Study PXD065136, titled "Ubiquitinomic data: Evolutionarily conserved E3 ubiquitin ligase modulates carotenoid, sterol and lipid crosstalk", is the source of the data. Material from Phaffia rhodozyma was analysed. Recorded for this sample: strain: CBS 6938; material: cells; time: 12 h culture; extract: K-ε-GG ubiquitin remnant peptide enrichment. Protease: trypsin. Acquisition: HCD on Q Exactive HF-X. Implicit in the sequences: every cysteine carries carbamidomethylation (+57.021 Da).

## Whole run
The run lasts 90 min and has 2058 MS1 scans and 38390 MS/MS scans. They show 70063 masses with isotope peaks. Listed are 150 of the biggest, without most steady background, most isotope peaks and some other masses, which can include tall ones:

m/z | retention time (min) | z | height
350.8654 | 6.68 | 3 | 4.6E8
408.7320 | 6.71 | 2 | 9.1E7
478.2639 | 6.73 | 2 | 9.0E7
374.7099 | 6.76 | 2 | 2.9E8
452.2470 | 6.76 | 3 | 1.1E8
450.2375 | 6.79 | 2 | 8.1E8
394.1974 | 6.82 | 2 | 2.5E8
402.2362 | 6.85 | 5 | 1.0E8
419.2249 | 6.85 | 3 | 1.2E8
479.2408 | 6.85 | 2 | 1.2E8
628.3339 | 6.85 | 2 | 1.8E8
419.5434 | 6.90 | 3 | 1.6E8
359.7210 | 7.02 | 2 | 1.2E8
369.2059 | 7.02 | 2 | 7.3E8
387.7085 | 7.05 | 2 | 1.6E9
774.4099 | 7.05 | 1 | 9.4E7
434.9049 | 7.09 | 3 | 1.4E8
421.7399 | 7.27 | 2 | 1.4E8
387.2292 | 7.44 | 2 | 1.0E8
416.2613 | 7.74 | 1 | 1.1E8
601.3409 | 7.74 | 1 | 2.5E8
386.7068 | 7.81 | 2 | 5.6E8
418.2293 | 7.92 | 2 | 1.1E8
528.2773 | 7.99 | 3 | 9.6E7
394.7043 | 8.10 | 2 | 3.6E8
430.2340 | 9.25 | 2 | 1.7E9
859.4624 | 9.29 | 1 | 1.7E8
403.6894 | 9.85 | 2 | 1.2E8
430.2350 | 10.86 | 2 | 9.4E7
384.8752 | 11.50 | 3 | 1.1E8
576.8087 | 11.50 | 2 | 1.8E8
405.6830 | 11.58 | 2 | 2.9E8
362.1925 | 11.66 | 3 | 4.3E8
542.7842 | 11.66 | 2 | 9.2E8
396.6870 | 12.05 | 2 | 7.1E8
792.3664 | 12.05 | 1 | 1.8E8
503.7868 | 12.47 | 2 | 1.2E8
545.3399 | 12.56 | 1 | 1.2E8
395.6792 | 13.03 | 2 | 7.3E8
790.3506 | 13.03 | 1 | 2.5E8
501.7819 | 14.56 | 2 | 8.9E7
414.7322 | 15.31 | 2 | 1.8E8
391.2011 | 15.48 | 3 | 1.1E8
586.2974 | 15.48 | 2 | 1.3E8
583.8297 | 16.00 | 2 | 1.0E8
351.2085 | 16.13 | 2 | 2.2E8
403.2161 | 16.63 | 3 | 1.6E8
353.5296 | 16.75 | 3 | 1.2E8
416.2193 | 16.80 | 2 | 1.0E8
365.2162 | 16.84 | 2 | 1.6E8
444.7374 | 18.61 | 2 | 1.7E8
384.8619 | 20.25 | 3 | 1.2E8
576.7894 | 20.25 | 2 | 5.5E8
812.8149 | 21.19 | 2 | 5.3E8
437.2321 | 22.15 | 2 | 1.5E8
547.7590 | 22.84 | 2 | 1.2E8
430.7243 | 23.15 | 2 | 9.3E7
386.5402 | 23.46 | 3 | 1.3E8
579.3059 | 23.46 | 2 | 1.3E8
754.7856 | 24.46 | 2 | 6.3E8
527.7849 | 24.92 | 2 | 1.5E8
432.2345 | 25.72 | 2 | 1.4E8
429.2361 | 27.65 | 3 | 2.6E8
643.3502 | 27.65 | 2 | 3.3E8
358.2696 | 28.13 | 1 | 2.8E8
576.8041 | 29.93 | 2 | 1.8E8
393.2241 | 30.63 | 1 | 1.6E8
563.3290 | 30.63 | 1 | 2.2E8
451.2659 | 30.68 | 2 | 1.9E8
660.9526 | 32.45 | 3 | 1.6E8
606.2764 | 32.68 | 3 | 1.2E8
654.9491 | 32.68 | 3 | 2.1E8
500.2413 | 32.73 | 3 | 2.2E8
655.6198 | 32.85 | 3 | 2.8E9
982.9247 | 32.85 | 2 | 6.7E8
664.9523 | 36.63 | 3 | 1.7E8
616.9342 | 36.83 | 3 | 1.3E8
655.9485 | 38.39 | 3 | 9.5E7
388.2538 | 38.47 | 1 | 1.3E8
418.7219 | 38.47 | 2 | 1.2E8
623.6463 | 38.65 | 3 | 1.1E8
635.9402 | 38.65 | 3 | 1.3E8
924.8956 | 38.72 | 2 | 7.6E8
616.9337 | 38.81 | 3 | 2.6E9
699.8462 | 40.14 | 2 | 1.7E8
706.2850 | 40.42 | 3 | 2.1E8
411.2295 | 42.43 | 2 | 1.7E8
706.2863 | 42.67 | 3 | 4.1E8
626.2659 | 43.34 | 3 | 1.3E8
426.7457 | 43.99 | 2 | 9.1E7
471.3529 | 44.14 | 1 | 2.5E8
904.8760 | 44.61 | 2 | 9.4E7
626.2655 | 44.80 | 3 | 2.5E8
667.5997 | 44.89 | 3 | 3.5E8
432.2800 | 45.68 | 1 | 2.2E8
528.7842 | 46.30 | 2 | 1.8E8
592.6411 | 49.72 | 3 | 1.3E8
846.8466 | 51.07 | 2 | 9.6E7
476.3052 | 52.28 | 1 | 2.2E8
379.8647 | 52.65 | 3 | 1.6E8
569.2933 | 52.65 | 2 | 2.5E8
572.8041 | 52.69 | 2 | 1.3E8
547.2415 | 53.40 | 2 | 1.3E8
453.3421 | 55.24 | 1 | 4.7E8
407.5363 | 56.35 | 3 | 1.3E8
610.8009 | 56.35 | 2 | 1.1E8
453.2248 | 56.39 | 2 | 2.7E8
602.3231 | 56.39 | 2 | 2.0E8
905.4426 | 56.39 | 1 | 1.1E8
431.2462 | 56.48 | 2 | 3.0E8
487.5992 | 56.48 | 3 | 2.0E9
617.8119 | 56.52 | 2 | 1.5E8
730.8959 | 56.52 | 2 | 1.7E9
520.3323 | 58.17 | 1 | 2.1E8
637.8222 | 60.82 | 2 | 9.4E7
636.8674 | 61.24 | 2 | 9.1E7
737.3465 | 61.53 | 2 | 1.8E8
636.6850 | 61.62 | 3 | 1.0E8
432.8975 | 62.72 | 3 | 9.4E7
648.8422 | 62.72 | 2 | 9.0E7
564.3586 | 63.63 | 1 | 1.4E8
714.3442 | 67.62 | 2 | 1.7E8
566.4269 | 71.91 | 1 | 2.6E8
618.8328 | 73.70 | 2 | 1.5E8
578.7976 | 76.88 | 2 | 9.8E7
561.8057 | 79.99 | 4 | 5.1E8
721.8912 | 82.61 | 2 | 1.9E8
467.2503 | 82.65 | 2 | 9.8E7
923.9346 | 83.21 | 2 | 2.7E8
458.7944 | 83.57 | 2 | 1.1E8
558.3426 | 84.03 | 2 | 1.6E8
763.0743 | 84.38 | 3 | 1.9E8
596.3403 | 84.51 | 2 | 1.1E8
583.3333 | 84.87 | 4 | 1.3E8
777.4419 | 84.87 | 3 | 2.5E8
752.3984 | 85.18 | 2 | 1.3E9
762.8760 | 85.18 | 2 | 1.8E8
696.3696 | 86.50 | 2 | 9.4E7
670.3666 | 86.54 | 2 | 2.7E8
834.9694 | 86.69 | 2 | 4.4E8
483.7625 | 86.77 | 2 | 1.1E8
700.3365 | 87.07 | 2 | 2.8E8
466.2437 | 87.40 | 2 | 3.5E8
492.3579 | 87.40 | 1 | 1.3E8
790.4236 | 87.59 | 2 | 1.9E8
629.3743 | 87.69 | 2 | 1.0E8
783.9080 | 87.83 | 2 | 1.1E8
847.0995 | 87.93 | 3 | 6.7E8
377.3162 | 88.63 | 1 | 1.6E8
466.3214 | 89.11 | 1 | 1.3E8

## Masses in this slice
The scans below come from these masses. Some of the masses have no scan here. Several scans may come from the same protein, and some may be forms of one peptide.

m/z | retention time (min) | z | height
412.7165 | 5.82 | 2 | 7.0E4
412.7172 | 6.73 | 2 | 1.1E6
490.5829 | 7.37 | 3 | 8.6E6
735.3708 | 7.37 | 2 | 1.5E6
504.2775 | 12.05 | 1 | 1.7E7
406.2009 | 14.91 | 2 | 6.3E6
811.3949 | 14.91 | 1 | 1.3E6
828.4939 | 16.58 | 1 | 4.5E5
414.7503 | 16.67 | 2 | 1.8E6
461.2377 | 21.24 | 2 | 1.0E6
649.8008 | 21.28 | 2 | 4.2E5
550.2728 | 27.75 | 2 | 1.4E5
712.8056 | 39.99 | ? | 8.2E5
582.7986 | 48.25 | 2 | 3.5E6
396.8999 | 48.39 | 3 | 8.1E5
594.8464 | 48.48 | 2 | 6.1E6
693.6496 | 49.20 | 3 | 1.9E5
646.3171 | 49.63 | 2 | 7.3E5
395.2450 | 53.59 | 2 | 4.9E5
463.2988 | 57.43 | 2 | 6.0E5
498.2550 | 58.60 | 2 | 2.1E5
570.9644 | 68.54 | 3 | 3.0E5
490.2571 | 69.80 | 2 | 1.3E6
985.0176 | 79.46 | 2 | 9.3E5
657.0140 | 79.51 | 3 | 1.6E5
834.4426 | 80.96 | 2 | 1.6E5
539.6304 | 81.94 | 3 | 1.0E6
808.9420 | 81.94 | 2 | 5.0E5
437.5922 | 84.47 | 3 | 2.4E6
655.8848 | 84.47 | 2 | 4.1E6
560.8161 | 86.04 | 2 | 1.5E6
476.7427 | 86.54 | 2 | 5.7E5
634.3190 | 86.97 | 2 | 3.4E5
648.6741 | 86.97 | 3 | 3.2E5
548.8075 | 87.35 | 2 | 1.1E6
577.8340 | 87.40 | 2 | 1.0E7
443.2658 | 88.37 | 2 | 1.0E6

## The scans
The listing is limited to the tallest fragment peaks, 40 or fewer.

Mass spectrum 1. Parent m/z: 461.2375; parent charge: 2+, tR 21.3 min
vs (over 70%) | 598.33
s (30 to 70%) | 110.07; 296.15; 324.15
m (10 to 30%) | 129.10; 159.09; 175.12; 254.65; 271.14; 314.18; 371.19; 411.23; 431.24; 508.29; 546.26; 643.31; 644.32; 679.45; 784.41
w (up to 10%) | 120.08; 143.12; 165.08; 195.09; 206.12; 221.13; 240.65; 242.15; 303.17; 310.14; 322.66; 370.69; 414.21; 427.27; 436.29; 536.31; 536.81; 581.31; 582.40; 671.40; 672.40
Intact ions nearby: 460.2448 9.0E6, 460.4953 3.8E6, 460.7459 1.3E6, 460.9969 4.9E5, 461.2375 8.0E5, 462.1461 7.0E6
Best match: HWPTQPR
Match probability: 90%
Competing matches: none in contention
Explained peaks: 110.07 -> H immonium, 159.09 -> W immonium, 175.12 -> y1, 296.15 -> a2, 324.15 -> b2, 581.31 -> y5-NH3, 598.33 -> y5, 784.41 -> y6

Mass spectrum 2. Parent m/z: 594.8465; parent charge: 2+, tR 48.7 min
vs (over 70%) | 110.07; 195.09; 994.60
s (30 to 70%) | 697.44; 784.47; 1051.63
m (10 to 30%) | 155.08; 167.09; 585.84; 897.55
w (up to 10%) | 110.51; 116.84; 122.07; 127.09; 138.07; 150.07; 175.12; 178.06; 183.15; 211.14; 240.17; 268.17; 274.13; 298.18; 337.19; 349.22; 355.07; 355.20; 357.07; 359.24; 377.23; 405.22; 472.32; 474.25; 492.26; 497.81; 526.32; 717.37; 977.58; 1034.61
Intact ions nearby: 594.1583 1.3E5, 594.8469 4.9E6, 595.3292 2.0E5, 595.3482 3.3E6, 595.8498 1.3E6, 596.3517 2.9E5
Best match: HGPISPQLALR
Match probability: 99%
Competing matches: none in contention
Explained peaks: 110.07 -> H immonium, 127.09 -> int(GP-CO), 155.08 -> int(GP), 167.09 -> a2, 175.12 -> y1, 183.15 -> int(PI-CO), 195.09 -> b2, 211.14 -> int(PI), 268.17 -> int(GPI), 274.13 -> b3-H2O, 298.18 -> int(PIS), 349.22 -> y6^2, 355.20 -> int(GPIS), 359.24 -> y3, 377.23 -> a4, 405.22 -> b4, 472.32 -> y4, 474.25 -> b5-H2O, 492.26 -> b5, 497.81 -> y9^2, 526.32 -> y10^2, 585.84 -> precursor-H2O^2, 697.44 -> y6, 717.37 -> b7, 784.47 -> y7, 897.55 -> y8, 977.58 -> y9-NH3, 994.60 -> y9, 1034.61 -> y10-NH3, 1051.63 -> y10

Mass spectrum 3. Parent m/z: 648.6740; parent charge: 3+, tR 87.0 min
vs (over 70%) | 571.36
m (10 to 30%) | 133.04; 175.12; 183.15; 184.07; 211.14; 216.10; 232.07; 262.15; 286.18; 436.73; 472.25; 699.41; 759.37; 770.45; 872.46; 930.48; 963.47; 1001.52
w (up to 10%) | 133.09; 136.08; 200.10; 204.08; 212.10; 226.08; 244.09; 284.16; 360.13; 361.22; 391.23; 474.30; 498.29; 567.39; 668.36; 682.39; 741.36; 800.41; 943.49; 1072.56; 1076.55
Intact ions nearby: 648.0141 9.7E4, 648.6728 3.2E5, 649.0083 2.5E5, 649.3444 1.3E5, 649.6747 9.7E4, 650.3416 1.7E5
Best match: TPSVLTCLAACAQPLVSR
Match probability: 99%
Competing matches: none in contention
Explained peaks: 133.04 -> C(cam) immonium, 175.12 -> y1, 183.15 -> int(PL-CO), 200.10 -> int(AQ), 204.08 -> int(AC-CO), 211.14 -> int(PL), 232.07 -> int(AC), 262.15 -> y2, 284.16 -> int(PSV), 286.18 -> y5^2, 360.13 -> int(CAQ), 361.22 -> y3, 474.30 -> y4, 498.29 -> b5, 571.36 -> y5, 682.39 -> y6-NH3, 699.41 -> y6, 741.36 -> b7-H2O, 759.37 -> b7, 770.45 -> y7, 872.46 -> b8, 930.48 -> y8, 943.49 -> b9, 1001.52 -> y9, 1072.56 -> y10

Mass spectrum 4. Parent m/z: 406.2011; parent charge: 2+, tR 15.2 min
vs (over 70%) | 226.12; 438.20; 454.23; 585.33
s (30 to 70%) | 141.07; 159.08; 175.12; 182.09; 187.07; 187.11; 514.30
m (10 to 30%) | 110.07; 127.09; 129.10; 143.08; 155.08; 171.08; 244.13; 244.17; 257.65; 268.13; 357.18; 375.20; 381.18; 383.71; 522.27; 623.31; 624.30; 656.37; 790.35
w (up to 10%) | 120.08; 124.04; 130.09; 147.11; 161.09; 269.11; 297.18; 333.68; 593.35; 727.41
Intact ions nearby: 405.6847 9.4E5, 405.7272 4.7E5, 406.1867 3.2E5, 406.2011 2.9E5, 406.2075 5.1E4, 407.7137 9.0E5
Best match: TSTFAER
Match probability: 90%
Competing matches: none in contention
Explained peaks: 120.08 -> F immonium, 161.09 -> a2, 171.08 -> b2-H2O, 175.12 -> y1, 375.20 -> y3, 522.27 -> y4, 623.31 -> y5

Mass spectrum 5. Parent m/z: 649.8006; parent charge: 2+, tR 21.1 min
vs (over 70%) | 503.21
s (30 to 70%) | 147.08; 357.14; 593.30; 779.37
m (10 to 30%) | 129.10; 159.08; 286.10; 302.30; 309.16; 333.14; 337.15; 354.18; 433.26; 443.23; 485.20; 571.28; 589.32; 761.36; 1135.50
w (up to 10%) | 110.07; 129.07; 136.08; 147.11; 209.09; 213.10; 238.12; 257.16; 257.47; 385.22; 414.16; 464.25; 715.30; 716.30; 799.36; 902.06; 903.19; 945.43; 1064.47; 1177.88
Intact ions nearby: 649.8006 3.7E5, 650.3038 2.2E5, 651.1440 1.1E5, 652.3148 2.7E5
Best match: QGEIDYEAM(ox)VK
Match probability: 65%
Competing matches: other (35%)
Explained peaks: 129.10 -> y1-H2O, 136.08 -> Y immonium, 147.11 -> y1, 464.25 -> y4, 593.30 -> y5

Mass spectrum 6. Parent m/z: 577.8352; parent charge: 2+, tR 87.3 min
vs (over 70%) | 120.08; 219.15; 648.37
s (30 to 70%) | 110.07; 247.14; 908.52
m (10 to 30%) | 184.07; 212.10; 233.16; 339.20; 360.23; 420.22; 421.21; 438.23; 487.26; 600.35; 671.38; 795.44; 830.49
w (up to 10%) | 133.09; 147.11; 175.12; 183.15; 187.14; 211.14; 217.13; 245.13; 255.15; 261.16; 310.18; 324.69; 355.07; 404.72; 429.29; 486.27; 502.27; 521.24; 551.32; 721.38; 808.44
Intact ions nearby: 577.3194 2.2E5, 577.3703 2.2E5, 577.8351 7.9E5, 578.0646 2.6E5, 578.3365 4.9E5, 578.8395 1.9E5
Best match: FVLFPIQYK
Match probability: 99%
Competing matches: none in contention
Explained peaks: 120.08 -> F immonium, 147.11 -> y1, 183.15 -> int(PI-CO), 211.14 -> int(PI), 217.13 -> int(FP-CO), 219.15 -> a2, 233.16 -> int(LF-CO), 245.13 -> int(FP), 247.14 -> b2, 261.16 -> int(LF), 310.18 -> y2, 324.69 -> y5^2, 339.20 -> int(PIQ), 360.23 -> b3, 420.22 -> y3-H2O, 421.21 -> y3-NH3, 438.23 -> y3, 486.27 -> int(FPIQ), 502.27 -> int(PIQY), 551.32 -> y4, 648.37 -> y5, 795.44 -> y6, 908.52 -> y7

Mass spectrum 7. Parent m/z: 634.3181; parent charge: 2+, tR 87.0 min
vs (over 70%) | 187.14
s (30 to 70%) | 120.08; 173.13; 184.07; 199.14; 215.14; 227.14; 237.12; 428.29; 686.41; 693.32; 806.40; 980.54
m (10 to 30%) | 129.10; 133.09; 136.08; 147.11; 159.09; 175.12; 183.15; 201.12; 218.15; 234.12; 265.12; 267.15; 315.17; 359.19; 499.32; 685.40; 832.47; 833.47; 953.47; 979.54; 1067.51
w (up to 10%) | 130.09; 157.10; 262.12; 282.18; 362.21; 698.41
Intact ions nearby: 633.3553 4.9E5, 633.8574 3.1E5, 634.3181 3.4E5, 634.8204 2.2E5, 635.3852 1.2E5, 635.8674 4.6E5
Best match: SLNFINCLMR
Match probability: 99%
Competing matches: none in contention
Explained peaks: 120.08 -> F immonium, 173.13 -> a2, 175.12 -> y1, 201.12 -> b2, 315.17 -> b3, 693.32 -> y5, 806.40 -> y6, 953.47 -> y7, 1067.51 -> y8

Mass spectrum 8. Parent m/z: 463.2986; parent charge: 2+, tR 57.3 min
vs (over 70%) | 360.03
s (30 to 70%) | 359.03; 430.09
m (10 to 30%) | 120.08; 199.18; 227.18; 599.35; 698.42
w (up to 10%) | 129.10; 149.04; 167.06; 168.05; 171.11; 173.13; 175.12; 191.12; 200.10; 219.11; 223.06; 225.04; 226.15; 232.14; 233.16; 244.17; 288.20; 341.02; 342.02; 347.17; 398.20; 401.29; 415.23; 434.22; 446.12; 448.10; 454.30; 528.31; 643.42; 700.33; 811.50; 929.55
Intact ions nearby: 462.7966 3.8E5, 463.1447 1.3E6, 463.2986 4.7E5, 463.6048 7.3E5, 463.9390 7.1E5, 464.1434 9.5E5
Best match: LLVALGNPK as its M+1 isotope
Match probability: 99%
Competing matches: none in contention
Explained peaks: 129.10 -> y1-H2O, 199.18 -> a2, 226.15 -> y2-H2O, 227.18 -> b2, 244.17 -> y2, 398.20 -> y4-NH3, 415.23 -> y4, 528.31 -> y5, 599.35 -> y6, 698.42 -> y7, 811.50 -> y8

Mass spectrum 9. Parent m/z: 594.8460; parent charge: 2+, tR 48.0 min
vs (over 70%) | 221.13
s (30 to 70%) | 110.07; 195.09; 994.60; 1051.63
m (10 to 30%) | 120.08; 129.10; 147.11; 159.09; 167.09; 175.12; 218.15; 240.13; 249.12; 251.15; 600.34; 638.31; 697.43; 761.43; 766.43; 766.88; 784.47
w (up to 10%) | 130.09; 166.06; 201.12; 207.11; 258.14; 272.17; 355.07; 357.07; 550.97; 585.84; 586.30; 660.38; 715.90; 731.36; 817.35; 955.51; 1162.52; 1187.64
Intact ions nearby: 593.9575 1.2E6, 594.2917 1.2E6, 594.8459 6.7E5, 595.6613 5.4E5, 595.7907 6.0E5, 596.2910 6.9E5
The same precursor as scan 2. Shared peaks include scan 2's b2, y1, y6, y7, y9 and y10.
Best match: HGPISPQLALR
Match probability: 99%
Competing matches: none in contention
Explained peaks: 110.07 -> H immonium, 167.09 -> a2, 175.12 -> y1, 195.09 -> b2, 585.84 -> precursor-H2O^2, 697.43 -> y6, 784.47 -> y7, 994.60 -> y9, 1051.63 -> y10

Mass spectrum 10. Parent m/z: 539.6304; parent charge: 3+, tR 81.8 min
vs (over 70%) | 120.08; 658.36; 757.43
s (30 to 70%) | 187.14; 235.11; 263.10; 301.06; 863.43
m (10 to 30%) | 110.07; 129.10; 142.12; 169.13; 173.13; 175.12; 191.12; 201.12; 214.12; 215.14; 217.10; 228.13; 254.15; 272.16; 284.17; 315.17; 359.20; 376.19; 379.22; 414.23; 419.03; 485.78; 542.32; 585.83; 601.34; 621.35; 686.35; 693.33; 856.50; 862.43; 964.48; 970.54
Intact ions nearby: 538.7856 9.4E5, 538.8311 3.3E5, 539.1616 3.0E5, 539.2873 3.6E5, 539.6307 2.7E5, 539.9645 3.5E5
Best match: FDLASLNVVGGGKPSR
Match probability: 99%
Competing matches: none in contention
Explained peaks: 120.08 -> F immonium, 173.13 -> int(SL-CO), 175.12 -> y1, 201.12 -> int(SL), 214.12 -> int(NV), 228.13 -> int(LN), 235.11 -> a2, 254.15 -> int(LAS-H2O), 263.10 -> b2, 272.16 -> int(LAS), 315.17 -> int(SLN), 359.20 -> y3, 376.19 -> b3, 379.22 -> y8^2, 414.23 -> int(SLNV), 485.78 -> y10^2, 542.32 -> y11^2, 585.83 -> y12^2, 601.34 -> y6, 621.35 -> y13^2, 658.36 -> y7, 757.43 -> y8, 856.50 -> y9, 970.54 -> y10

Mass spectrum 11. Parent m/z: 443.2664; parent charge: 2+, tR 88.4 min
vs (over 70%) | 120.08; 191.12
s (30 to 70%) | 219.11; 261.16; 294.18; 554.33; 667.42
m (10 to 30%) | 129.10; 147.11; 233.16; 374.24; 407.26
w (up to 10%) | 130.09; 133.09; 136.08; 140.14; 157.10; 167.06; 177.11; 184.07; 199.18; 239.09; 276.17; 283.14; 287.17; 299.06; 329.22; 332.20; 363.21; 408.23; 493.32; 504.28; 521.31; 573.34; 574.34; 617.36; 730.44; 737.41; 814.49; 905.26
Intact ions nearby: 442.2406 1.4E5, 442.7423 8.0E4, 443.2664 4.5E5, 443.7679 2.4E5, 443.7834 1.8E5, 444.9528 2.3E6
Best match: AFIFLFK
Match probability: 99%
Competing matches: none in contention
Explained peaks: 120.08 -> F immonium, 129.10 -> y1-H2O, 130.09 -> y1-NH3, 147.11 -> y1, 191.12 -> a2, 219.11 -> b2, 233.16 -> int(FI-CO), 261.16 -> int(FI), 276.17 -> y2-H2O, 294.18 -> y2, 332.20 -> b3, 374.24 -> int(IFL), 407.26 -> y3, 408.23 -> int(FIF), 521.31 -> int(FIFL), 554.33 -> y4, 574.34 -> b5-H2O, 667.42 -> y5, 814.49 -> y6

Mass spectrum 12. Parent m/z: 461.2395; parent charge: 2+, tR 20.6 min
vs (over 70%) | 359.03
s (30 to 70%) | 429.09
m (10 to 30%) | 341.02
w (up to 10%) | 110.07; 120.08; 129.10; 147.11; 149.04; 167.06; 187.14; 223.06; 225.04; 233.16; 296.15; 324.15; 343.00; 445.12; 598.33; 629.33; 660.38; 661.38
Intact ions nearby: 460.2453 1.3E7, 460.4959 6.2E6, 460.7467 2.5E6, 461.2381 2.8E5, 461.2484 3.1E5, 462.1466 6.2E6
Best match: HWPTQPR
Match probability: 60%
Competing matches: other (40%)
Explained peaks: 110.07 -> H immonium, 296.15 -> a2, 324.15 -> b2, 598.33 -> y5

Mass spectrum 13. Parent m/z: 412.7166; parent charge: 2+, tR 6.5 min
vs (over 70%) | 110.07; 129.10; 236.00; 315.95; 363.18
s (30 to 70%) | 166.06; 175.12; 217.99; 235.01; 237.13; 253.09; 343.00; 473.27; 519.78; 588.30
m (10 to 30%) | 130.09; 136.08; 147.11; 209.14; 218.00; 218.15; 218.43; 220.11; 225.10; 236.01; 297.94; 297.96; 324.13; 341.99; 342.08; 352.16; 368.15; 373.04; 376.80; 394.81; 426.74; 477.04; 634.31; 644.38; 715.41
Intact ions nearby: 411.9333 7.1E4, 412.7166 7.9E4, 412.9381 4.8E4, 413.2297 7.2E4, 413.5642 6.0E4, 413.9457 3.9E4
Best match: VHDPSAAK
Match probability: 99%
Competing matches: none in contention
Explained peaks: 110.07 -> H immonium, 129.10 -> y1-H2O, 130.09 -> y1-NH3, 147.11 -> y1, 209.14 -> a2, 218.15 -> y2, 237.13 -> b2, 352.16 -> b3, 363.18 -> y7^2, 473.27 -> y5, 588.30 -> y6

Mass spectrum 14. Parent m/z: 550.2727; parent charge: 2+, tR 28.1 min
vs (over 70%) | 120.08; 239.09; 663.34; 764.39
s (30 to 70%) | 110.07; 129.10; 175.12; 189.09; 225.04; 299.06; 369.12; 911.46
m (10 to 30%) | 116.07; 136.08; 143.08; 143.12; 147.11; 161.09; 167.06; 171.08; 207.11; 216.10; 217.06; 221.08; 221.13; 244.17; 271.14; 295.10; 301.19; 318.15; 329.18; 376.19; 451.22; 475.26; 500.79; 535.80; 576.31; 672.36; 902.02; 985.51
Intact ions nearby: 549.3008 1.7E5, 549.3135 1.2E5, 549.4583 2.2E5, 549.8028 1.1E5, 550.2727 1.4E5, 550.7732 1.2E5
Best match: TSFTSTVNSR
Match probability: 99%
Competing matches: none in contention
Explained peaks: 120.08 -> F immonium, 161.09 -> a2, 171.08 -> b2-H2O, 175.12 -> y1, 189.09 -> b2, 318.15 -> b3-H2O, 376.19 -> y3, 475.26 -> y4, 576.31 -> y5, 663.34 -> y6, 764.39 -> y7, 911.46 -> y8

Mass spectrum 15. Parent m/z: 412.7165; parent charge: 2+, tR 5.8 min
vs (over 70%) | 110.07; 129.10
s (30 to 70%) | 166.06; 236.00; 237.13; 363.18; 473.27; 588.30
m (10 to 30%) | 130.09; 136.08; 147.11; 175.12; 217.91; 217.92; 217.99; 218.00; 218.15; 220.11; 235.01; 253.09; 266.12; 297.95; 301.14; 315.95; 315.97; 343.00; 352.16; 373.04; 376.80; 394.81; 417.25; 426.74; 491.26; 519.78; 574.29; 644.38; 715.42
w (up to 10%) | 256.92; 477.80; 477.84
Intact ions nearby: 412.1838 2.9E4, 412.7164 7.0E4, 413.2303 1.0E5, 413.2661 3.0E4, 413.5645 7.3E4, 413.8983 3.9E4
Same precursor as scan 13. Shared peaks include that scan's b2, b3, y1, y2, y5, y6 and y7^2.
Best match: VHDPSAAK
Match probability: 99%
Competing matches: none in contention
Explained peaks: 110.07 -> H immonium, 129.10 -> y1-H2O, 130.09 -> y1-NH3, 147.11 -> y1, 218.15 -> y2, 237.13 -> b2, 352.16 -> b3, 363.18 -> y7^2, 473.27 -> y5, 588.30 -> y6

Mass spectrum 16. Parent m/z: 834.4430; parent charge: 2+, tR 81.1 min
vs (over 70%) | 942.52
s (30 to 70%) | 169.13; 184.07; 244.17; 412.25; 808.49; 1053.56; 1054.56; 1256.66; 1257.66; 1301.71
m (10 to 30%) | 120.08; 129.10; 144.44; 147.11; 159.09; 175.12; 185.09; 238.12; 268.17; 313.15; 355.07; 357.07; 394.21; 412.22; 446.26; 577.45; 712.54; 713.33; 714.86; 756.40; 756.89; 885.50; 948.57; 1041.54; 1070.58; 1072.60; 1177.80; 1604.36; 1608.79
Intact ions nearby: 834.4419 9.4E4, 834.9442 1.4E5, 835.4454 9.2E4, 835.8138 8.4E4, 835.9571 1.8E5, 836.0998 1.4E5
Best match: VGPSAWQGPQTIDALK
Match probability: 90%
Competing matches: none in contention
Explained peaks: 129.10 -> a2, 147.11 -> y1, 159.09 -> W immonium, 313.15 -> int(GPSA), 394.21 -> b5-H2O, 412.22 -> b5, 446.26 -> y4, 756.40 -> y14^2, 756.89 -> y14^2 isotope, 885.50 -> y8, 942.52 -> y9, 1053.56 -> y10-NH3, 1054.56 -> y10-NH3 isotope, 1070.58 -> y10, 1256.66 -> y11, 1257.66 -> y11 isotope

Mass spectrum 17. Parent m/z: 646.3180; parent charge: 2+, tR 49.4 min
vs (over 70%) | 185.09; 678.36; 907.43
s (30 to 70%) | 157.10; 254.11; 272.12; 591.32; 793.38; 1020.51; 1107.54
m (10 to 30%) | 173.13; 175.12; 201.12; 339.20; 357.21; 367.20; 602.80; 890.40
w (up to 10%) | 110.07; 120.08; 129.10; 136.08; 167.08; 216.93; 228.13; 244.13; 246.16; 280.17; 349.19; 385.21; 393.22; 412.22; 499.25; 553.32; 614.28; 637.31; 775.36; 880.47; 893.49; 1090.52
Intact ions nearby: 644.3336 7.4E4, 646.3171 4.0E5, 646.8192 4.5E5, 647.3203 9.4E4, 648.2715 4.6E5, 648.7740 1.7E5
Best match: SPSLNDSPTFAR
Match probability: 99%
Competing matches: none in contention
Explained peaks: 120.08 -> F immonium, 157.10 -> a2, 167.08 -> b2-H2O, 173.13 -> int(SL-CO), 175.12 -> y1, 185.09 -> b2, 201.12 -> int(SL), 228.13 -> int(LN), 244.13 -> a3, 246.16 -> y2, 254.11 -> b3-H2O, 272.12 -> b3, 357.21 -> a4, 367.20 -> b4-H2O, 385.21 -> b4, 393.22 -> y3, 412.22 -> int(PSLN), 499.25 -> b5, 591.32 -> y5, 602.80 -> y11^2, 614.28 -> b6, 637.31 -> precursor-H2O^2, 678.36 -> y6, 793.38 -> y7, 890.40 -> y8-NH3, 907.43 -> y8, 1020.51 -> y9, 1090.52 -> y10-NH3, 1107.54 -> y10

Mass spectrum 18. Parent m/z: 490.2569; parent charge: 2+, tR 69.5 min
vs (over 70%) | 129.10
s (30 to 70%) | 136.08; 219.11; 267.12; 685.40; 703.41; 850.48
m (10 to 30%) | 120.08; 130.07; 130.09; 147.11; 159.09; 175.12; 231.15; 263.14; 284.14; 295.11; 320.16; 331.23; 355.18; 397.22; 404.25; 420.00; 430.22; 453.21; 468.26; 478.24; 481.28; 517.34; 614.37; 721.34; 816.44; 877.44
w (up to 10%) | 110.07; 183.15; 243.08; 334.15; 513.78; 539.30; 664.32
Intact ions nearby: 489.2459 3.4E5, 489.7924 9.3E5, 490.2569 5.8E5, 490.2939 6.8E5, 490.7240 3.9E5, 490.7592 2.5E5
Best match: YMAPWIAK
Match probability: 99%
Competing matches: none in contention
Explained peaks: 129.10 -> y1-H2O, 130.09 -> y1-NH3, 136.08 -> Y immonium, 147.11 -> y1, 159.09 -> W immonium, 267.12 -> a2, 295.11 -> b2, 331.23 -> y3, 355.18 -> int(APW), 397.22 -> int(PWI), 468.26 -> int(APWI), 614.37 -> y5, 685.40 -> y6, 816.44 -> y7
Further peaks fit a co-eluting peptide: KFWLGSLK, 2+, precursor 489.79. Ions: 404.25 -> y4, 517.34 -> y5, 703.41 -> y6, 850.48 -> y7

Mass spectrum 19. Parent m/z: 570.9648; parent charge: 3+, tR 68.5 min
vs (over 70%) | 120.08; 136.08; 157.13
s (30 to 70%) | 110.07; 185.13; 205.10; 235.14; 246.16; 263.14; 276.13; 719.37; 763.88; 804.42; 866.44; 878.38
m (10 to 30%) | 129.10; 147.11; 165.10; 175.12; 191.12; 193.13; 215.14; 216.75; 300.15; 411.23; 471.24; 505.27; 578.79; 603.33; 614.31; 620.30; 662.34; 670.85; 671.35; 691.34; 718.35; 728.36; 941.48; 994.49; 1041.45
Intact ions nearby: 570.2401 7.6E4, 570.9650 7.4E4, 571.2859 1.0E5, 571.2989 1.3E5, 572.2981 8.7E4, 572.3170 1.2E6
Best match: ALADLASQHLADVSSGR
Match probability: 99%
Competing matches: none in contention
Explained peaks: 110.07 -> H immonium, 157.13 -> a2, 175.12 -> y1, 185.13 -> b2, 300.15 -> int(LAD), 471.24 -> y9^2, 505.27 -> y5, 578.79 -> y11^2, 614.31 -> y12^2, 620.30 -> y6, 670.85 -> y13^2, 671.35 -> y13^2 isotope, 691.34 -> y7, 728.36 -> y14^2, 763.88 -> y15^2, 804.42 -> y8, 941.48 -> y9

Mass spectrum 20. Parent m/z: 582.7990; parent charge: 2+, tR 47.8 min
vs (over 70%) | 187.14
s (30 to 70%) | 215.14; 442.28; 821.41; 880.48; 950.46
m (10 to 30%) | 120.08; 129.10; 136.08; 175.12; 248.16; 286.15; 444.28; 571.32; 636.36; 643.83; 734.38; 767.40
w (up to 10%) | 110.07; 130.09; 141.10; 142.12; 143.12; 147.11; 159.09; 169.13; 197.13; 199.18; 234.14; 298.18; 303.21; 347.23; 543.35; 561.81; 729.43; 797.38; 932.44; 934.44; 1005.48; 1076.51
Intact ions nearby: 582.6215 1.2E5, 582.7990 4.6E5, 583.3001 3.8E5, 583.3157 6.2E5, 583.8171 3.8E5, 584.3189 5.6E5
Best match: TLESYEPAVR
Match probability: 99%
Competing matches: none in contention
Explained peaks: 136.08 -> Y immonium, 175.12 -> y1, 187.14 -> a2, 197.13 -> b2-H2O, 215.14 -> b2, 442.28 -> y4, 571.32 -> y5, 734.38 -> y6, 821.41 -> y7, 932.44 -> y8-H2O, 950.46 -> y8

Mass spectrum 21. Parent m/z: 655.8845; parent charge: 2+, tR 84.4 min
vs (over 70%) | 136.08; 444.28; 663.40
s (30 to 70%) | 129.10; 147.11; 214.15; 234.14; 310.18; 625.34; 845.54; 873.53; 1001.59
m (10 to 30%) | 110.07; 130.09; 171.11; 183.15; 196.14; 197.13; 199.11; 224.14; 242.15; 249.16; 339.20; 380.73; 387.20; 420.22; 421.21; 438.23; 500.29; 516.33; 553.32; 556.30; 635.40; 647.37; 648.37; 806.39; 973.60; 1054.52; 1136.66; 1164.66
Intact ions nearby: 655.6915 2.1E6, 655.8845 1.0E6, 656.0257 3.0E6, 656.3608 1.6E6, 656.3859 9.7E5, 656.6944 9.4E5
Against scan 6, this peptide measures about 156.10 Da heavier. The peaks in common include scan 6's y1, y2, y3 and y5. Shifted by that mass: that scan's b3 to 516.33 (b4 here).
Best match: RFVLFPIQYK
Match probability: 99%
Competing matches: none in contention
Explained peaks: 129.10 -> y1-H2O, 130.09 -> y1-NH3, 136.08 -> Y immonium, 147.11 -> y1, 214.15 -> int(IQ-CO), 242.15 -> int(IQ), 310.18 -> y2, 339.20 -> int(PIQ), 380.73 -> b6^2, 420.22 -> y3-H2O, 421.21 -> y3-NH3, 438.23 -> y3, 516.33 -> b4, 635.40 -> a5, 647.37 -> precursor-NH3^2, 648.37 -> y5, 663.40 -> b5, 845.54 -> a7, 873.53 -> b7, 973.60 -> a8, 1001.59 -> b8, 1136.66 -> a9, 1164.66 -> b9

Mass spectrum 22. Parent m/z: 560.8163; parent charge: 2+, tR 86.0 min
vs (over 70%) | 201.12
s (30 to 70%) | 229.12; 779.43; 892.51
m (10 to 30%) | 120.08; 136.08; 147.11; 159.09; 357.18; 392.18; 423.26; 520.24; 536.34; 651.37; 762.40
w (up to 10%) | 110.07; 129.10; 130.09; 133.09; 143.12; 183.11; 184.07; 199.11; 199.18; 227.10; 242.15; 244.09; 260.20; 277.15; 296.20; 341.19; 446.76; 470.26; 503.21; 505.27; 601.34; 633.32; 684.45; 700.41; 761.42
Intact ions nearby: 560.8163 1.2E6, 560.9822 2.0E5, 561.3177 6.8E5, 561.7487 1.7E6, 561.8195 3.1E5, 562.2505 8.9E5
Best match: DLIQDLYIK
Match probability: 99%
Competing matches: none in contention
Explained peaks: 129.10 -> y1-H2O, 130.09 -> y1-NH3, 136.08 -> Y immonium, 147.11 -> y1, 201.12 -> a2, 229.12 -> b2, 242.15 -> int(IQ), 244.09 -> int(QD), 260.20 -> y2, 277.15 -> int(LY), 357.18 -> int(IQD), 392.18 -> int(DLY), 423.26 -> y3, 446.76 -> y7^2, 470.26 -> b4, 505.27 -> int(DLYI), 520.24 -> int(QDLY), 536.34 -> y4, 651.37 -> y5, 761.42 -> y6-H2O, 762.40 -> y6-NH3, 779.43 -> y6, 892.51 -> y7

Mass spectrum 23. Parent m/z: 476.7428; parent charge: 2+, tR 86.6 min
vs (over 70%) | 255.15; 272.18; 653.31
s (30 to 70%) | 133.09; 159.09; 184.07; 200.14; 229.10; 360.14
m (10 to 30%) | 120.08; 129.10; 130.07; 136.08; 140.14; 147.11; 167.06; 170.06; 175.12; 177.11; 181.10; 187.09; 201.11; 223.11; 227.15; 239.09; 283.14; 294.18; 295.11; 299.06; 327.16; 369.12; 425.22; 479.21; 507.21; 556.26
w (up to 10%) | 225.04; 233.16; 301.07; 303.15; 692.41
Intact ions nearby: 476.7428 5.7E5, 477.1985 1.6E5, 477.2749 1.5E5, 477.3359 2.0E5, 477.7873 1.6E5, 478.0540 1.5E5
Best match: WLPMMFK
Match probability: 99%
Competing matches: none in contention
Explained peaks: 120.08 -> F immonium, 129.10 -> y1-H2O, 147.11 -> y1, 159.09 -> W immonium, 272.18 -> a2, 294.18 -> y2, 327.16 -> y5^2, 360.14 -> int(PMM), 425.22 -> y3, 507.21 -> int(PMMF), 556.26 -> y4, 653.31 -> y5

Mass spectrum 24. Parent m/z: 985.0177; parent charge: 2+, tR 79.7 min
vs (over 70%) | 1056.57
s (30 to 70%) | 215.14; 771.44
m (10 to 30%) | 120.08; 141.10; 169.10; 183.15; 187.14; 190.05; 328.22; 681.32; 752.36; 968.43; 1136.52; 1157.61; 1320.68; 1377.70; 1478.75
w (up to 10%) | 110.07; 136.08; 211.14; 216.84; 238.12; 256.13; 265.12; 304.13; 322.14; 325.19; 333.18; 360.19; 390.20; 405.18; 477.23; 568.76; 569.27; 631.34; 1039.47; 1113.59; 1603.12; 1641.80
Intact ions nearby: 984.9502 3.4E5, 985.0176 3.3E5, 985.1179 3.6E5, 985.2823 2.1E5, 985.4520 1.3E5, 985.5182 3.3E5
Best match: TLLYTGYTPSTPPTSTIR
Match probability: 90%
Competing matches: none in contention
Explained peaks: 136.08 -> Y immonium, 187.14 -> a2, 215.14 -> b2, 265.12 -> int(YT), 304.13 -> int(YTG-H2O), 322.14 -> int(YTG), 328.22 -> b3, 631.34 -> b6-H2O, 771.44 -> y7, 1056.57 -> y10, 1157.61 -> y11, 1320.68 -> y12, 1377.70 -> y13, 1478.75 -> y14, 1641.80 -> y15

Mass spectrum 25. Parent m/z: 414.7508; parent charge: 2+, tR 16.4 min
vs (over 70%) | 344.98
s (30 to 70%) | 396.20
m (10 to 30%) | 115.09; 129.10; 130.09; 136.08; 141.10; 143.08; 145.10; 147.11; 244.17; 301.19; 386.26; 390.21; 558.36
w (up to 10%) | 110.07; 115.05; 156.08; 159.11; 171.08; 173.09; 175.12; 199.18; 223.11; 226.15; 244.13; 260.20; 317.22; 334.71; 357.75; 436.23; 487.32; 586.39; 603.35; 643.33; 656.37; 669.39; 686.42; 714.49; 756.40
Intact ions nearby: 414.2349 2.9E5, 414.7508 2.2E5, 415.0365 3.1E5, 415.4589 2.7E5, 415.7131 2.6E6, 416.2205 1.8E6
Best match: AAQLQAVK
Match probability: 99%
Competing matches: none in contention
Explained peaks: 115.09 -> a2, 129.10 -> y1-H2O, 130.09 -> y1-NH3, 143.08 -> b2, 147.11 -> y1, 317.22 -> y3, 558.36 -> y5, 669.39 -> y6-NH3, 686.42 -> y6

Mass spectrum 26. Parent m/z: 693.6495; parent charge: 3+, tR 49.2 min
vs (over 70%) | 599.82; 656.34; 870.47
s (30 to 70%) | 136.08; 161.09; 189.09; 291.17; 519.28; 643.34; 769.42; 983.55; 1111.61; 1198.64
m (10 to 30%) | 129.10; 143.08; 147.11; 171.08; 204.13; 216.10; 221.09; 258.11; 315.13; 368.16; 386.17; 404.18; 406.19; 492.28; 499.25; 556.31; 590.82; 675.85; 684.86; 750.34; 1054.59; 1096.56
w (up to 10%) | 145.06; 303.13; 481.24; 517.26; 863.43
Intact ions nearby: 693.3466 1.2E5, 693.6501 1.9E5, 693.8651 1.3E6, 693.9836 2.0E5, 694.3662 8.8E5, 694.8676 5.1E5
Best match: YGTGEYTDSK(gg)LNETMQK
Match probability: 85%
Competing matches: other (15%)
Explained peaks: 129.10 -> y1-H2O, 136.08 -> Y immonium, 147.11 -> y1, 221.09 -> b2, 750.34 -> y6, 863.43 -> y7
Further peaks fit a co-eluting peptide: TSSGALTLHLDSGK, 2+, precursor 693.86. Ions: 189.09 -> b2, 204.13 -> y2, 291.17 -> y3, 404.18 -> b5, 406.19 -> y4, 517.26 -> b6, 519.28 -> y5, 656.34 -> y6, 769.42 -> y7, 870.47 -> y8, 983.55 -> y9, 1054.59 -> y10, 1096.56 -> b11, 1111.61 -> y11, 1198.64 -> y12

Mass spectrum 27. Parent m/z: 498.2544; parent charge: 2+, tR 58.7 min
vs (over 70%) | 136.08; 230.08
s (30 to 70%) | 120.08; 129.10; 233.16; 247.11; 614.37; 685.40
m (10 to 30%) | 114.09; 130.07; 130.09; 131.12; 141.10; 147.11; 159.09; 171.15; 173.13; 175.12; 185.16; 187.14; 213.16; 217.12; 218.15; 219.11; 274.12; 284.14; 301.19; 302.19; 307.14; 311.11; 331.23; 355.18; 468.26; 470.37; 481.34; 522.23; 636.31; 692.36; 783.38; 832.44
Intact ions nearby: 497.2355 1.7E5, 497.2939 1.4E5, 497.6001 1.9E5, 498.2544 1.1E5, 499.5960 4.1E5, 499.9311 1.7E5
Compared with scan 18, this peptide measures about 16.00 Da heavier. Shared peaks include that scan's y1, y3, y5 and y6. Moved by the same mass: that scan's b2 to 311.11, y7 to 832.44.
Best match: YM(ox)APWIAK
Match probability: 99%
Competing matches: none in contention
Explained peaks: 129.10 -> y1-H2O, 130.09 -> y1-NH3, 136.08 -> Y immonium, 147.11 -> y1, 159.09 -> W immonium, 218.15 -> y2, 247.11 -> b2-CH4SO, 311.11 -> b2, 331.23 -> y3, 355.18 -> int(APW), 468.26 -> int(APWI), 614.37 -> y5, 685.40 -> y6, 832.44 -> y7

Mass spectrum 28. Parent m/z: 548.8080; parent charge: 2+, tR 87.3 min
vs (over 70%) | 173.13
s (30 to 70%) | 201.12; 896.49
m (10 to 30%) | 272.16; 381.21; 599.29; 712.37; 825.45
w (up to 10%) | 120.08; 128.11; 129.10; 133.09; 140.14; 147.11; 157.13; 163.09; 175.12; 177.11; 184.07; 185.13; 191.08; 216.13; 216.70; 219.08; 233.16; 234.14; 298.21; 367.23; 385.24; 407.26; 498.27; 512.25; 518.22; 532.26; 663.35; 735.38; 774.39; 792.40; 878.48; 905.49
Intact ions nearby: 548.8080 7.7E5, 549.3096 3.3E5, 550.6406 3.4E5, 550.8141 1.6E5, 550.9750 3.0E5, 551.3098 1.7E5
Best match: TVALLSMFSK
Match probability: 99%
Competing matches: none in contention
Explained peaks: 120.08 -> F immonium, 129.10 -> y1-H2O, 147.11 -> y1, 157.13 -> int(AL-CO), 173.13 -> a2, 185.13 -> int(AL), 201.12 -> b2, 216.13 -> y2-H2O, 219.08 -> int(SM), 234.14 -> y2, 272.16 -> b3, 298.21 -> int(ALL), 367.23 -> b4-H2O, 381.21 -> y3, 385.24 -> b4, 512.25 -> y4, 599.29 -> y5, 712.37 -> y6, 825.45 -> y7, 878.48 -> y8-H2O, 896.49 -> y8

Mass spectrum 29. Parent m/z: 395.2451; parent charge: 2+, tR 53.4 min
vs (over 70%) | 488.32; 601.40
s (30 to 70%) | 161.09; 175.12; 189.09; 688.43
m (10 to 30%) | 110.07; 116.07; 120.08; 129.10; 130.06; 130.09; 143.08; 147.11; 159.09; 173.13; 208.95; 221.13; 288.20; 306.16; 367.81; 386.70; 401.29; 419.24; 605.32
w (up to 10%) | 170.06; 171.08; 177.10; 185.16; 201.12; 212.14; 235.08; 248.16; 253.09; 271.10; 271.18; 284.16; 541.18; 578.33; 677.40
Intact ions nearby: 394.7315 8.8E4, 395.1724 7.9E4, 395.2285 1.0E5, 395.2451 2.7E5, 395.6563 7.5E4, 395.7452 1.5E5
Best match: TSLSLLR
Match probability: 99%
Competing matches: none in contention
Explained peaks: 161.09 -> a2, 171.08 -> b2-H2O, 173.13 -> int(SL-CO), 175.12 -> y1, 189.09 -> b2, 201.12 -> int(SL), 271.18 -> y2-NH3, 284.16 -> b3-H2O, 288.20 -> y2, 401.29 -> y3, 488.32 -> y4, 601.40 -> y5, 688.43 -> y6

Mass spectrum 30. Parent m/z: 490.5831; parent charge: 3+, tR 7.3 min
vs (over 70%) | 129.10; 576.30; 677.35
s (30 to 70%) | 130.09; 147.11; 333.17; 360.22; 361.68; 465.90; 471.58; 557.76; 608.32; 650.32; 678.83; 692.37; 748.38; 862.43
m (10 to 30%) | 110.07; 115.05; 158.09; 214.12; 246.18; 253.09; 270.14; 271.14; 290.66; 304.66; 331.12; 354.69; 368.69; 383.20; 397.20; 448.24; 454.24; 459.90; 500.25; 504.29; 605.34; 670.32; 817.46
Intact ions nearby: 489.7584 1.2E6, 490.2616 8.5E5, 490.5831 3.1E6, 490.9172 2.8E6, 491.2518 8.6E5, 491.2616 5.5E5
Best match: LK(gg)DHNATSENVK
Match probability: 99%
Competing matches: none in contention
Explained peaks: 110.07 -> H immonium, 129.10 -> y1-H2O, 130.09 -> y1-NH3, 147.11 -> y1, 214.12 -> int(NV), 246.18 -> y2, 253.09 -> int(DH), 304.66 -> b4^2, 331.12 -> int(SEN), 360.22 -> y3, 361.68 -> b5^2, 397.20 -> b6^2, 500.25 -> y9^2, 557.76 -> y10^2, 576.30 -> y5, 608.32 -> b4, 670.32 -> y11-NH3^2, 677.35 -> y6, 678.83 -> y11^2, 748.38 -> y7, 862.43 -> y8

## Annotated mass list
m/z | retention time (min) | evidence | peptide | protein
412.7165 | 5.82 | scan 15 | VHDPSAAK | Ribonucleotide reductase small subunit (A0A0F7SFI9)
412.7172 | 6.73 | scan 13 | VHDPSAAK | Ribonucleotide reductase small subunit (A0A0F7SFI9)
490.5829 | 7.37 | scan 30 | LK(gg)DHNATSENVK | Atpase (A0A0F7SRY6)
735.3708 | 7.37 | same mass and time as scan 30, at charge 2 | LK(gg)DHNATSENVK | Atpase (A0A0F7SRY6)
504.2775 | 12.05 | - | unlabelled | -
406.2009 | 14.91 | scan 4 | TSTFAER | Ribonucleotide reductase small subunit (A0A0F7SFI9)
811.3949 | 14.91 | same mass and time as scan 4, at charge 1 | TSTFAER | Ribonucleotide reductase small subunit (A0A0F7SFI9)
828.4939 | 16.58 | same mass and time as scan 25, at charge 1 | AAQLQAVK | ATPase, F0 complex, subunit H (A0A0F7SI26)
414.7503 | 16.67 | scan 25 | AAQLQAVK | ATPase, F0 complex, subunit H (A0A0F7SI26)
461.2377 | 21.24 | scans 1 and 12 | HWPTQPR | Uncharacterized conserved protein (A0A0F7SRA6)
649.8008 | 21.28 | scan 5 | QGEIDYEAM(ox)VK (uncertain) | Atpase (A0A0F7SRY6), if the peptide is right
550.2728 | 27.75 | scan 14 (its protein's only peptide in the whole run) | TSFTSTVNSR | Transmembrane protein 188 (A0A0F7SR06) (rests on one peptide)
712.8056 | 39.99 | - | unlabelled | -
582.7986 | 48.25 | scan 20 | TLESYEPAVR | Ferrochelatase (A0A0F7SFW2)
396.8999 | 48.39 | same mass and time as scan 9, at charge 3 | HGPISPQLALR | Ferrochelatase (A0A0F7SFW2)
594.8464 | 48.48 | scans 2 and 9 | HGPISPQLALR | Ferrochelatase (A0A0F7SFW2)
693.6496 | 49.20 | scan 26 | YGTGEYTDSK(gg)LNETMQK | Uncharacterized conserved protein (A0A0F7SRA6)
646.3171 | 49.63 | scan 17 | SPSLNDSPTFAR | Ferrochelatase (A0A0F7SFW2)
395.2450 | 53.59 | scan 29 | TSLSLLR | Uncharacterized conserved protein (A0A0F7SRA6)
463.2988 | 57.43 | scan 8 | LLVALGNPK as its M+1 isotope | Ribonucleotide reductase small subunit (A0A0F7SFI9)
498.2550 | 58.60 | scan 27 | YM(ox)APWIAK | Ferrochelatase (A0A0F7SFW2)
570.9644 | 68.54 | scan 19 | ALADLASQHLADVSSGR | Ferrochelatase (A0A0F7SFW2)
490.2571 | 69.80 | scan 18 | YMAPWIAK | Ferrochelatase (A0A0F7SFW2)
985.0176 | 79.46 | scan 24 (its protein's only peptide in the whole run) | TLLYTGYTPSTPPTSTIR | Phospholipid/glycerol acyltransferase domain-containing protein (A0A0F7SQS0) (rests on one peptide)
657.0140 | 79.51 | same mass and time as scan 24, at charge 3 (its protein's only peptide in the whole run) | TLLYTGYTPSTPPTSTIR | Phospholipid/glycerol acyltransferase domain-containing protein (A0A0F7SQS0) (rests on one peptide)
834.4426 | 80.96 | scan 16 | VGPSAWQGPQTIDALK | Ferrochelatase (A0A0F7SFW2)
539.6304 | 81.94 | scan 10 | FDLASLNVVGGGKPSR | Ribonucleotide reductase small subunit (A0A0F7SFI9)
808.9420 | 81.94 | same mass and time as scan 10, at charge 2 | FDLASLNVVGGGKPSR | Ribonucleotide reductase small subunit (A0A0F7SFI9)
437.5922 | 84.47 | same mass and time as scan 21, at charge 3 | RFVLFPIQYK | Ribonucleotide reductase small subunit (A0A0F7SFI9)
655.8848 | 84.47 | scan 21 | RFVLFPIQYK | Ribonucleotide reductase small subunit (A0A0F7SFI9)
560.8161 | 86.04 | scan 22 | DLIQDLYIK | ATPase, F0 complex, subunit H (A0A0F7SI26)
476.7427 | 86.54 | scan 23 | WLPMMFK | Uncharacterized conserved protein (A0A0F7SRA6)
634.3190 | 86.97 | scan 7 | SLNFINCLMR | Uncharacterized conserved protein (A0A0F7SRA6)
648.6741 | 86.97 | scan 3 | TPSVLTCLAACAQPLVSR | Uncharacterized conserved protein (A0A0F7SRA6)
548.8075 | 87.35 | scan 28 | TVALLSMFSK | Uncharacterized conserved protein (A0A0F7SRA6)
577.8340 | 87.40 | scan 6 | FVLFPIQYK | Ribonucleotide reductase small subunit (A0A0F7SFI9)
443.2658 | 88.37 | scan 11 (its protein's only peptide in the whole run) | AFIFLFK | Ubiquitin carboxyl-terminal hydrolase (A0A0F7SNB4) (rests on one peptide)

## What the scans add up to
- Scans 1, 3, 7, 23, 26, 28 and 29: 7 peptides of Uncharacterized conserved protein (A0A0F7SRA6, Phaffia rhodozyma). These scans cover residues 244-250, 382-398, 553-562, 606-623, 1581-1587, 1656-1665 and 1770-1776 of its 2038 residues. Scan 12 may belong here too.
- Scans 2, 9, 16, 17, 18, 19, 20 and 27: 6 peptides of Ferrochelatase (A0A0F7SFW2, Phaffia rhodozyma). These scans cover residues 72-79, 215-224, 276-291 and 337-376 of its 402 residues.
- Scans 4, 6, 8, 10, 13, 15 and 21: 6 peptides of Ribonucleotide reductase small subunit (A0A0F7SFI9, Phaffia rhodozyma). These scans cover residues 19-34, 61-70, 201-207, 314-322 and 366-373 of its 381 residues.
- Scans 22 and 25: 2 peptides of ATPase, F0 complex, subunit H (A0A0F7SI26, Phaffia rhodozyma). These scans cover residues 27-35 and 48-55 of its 108 residues.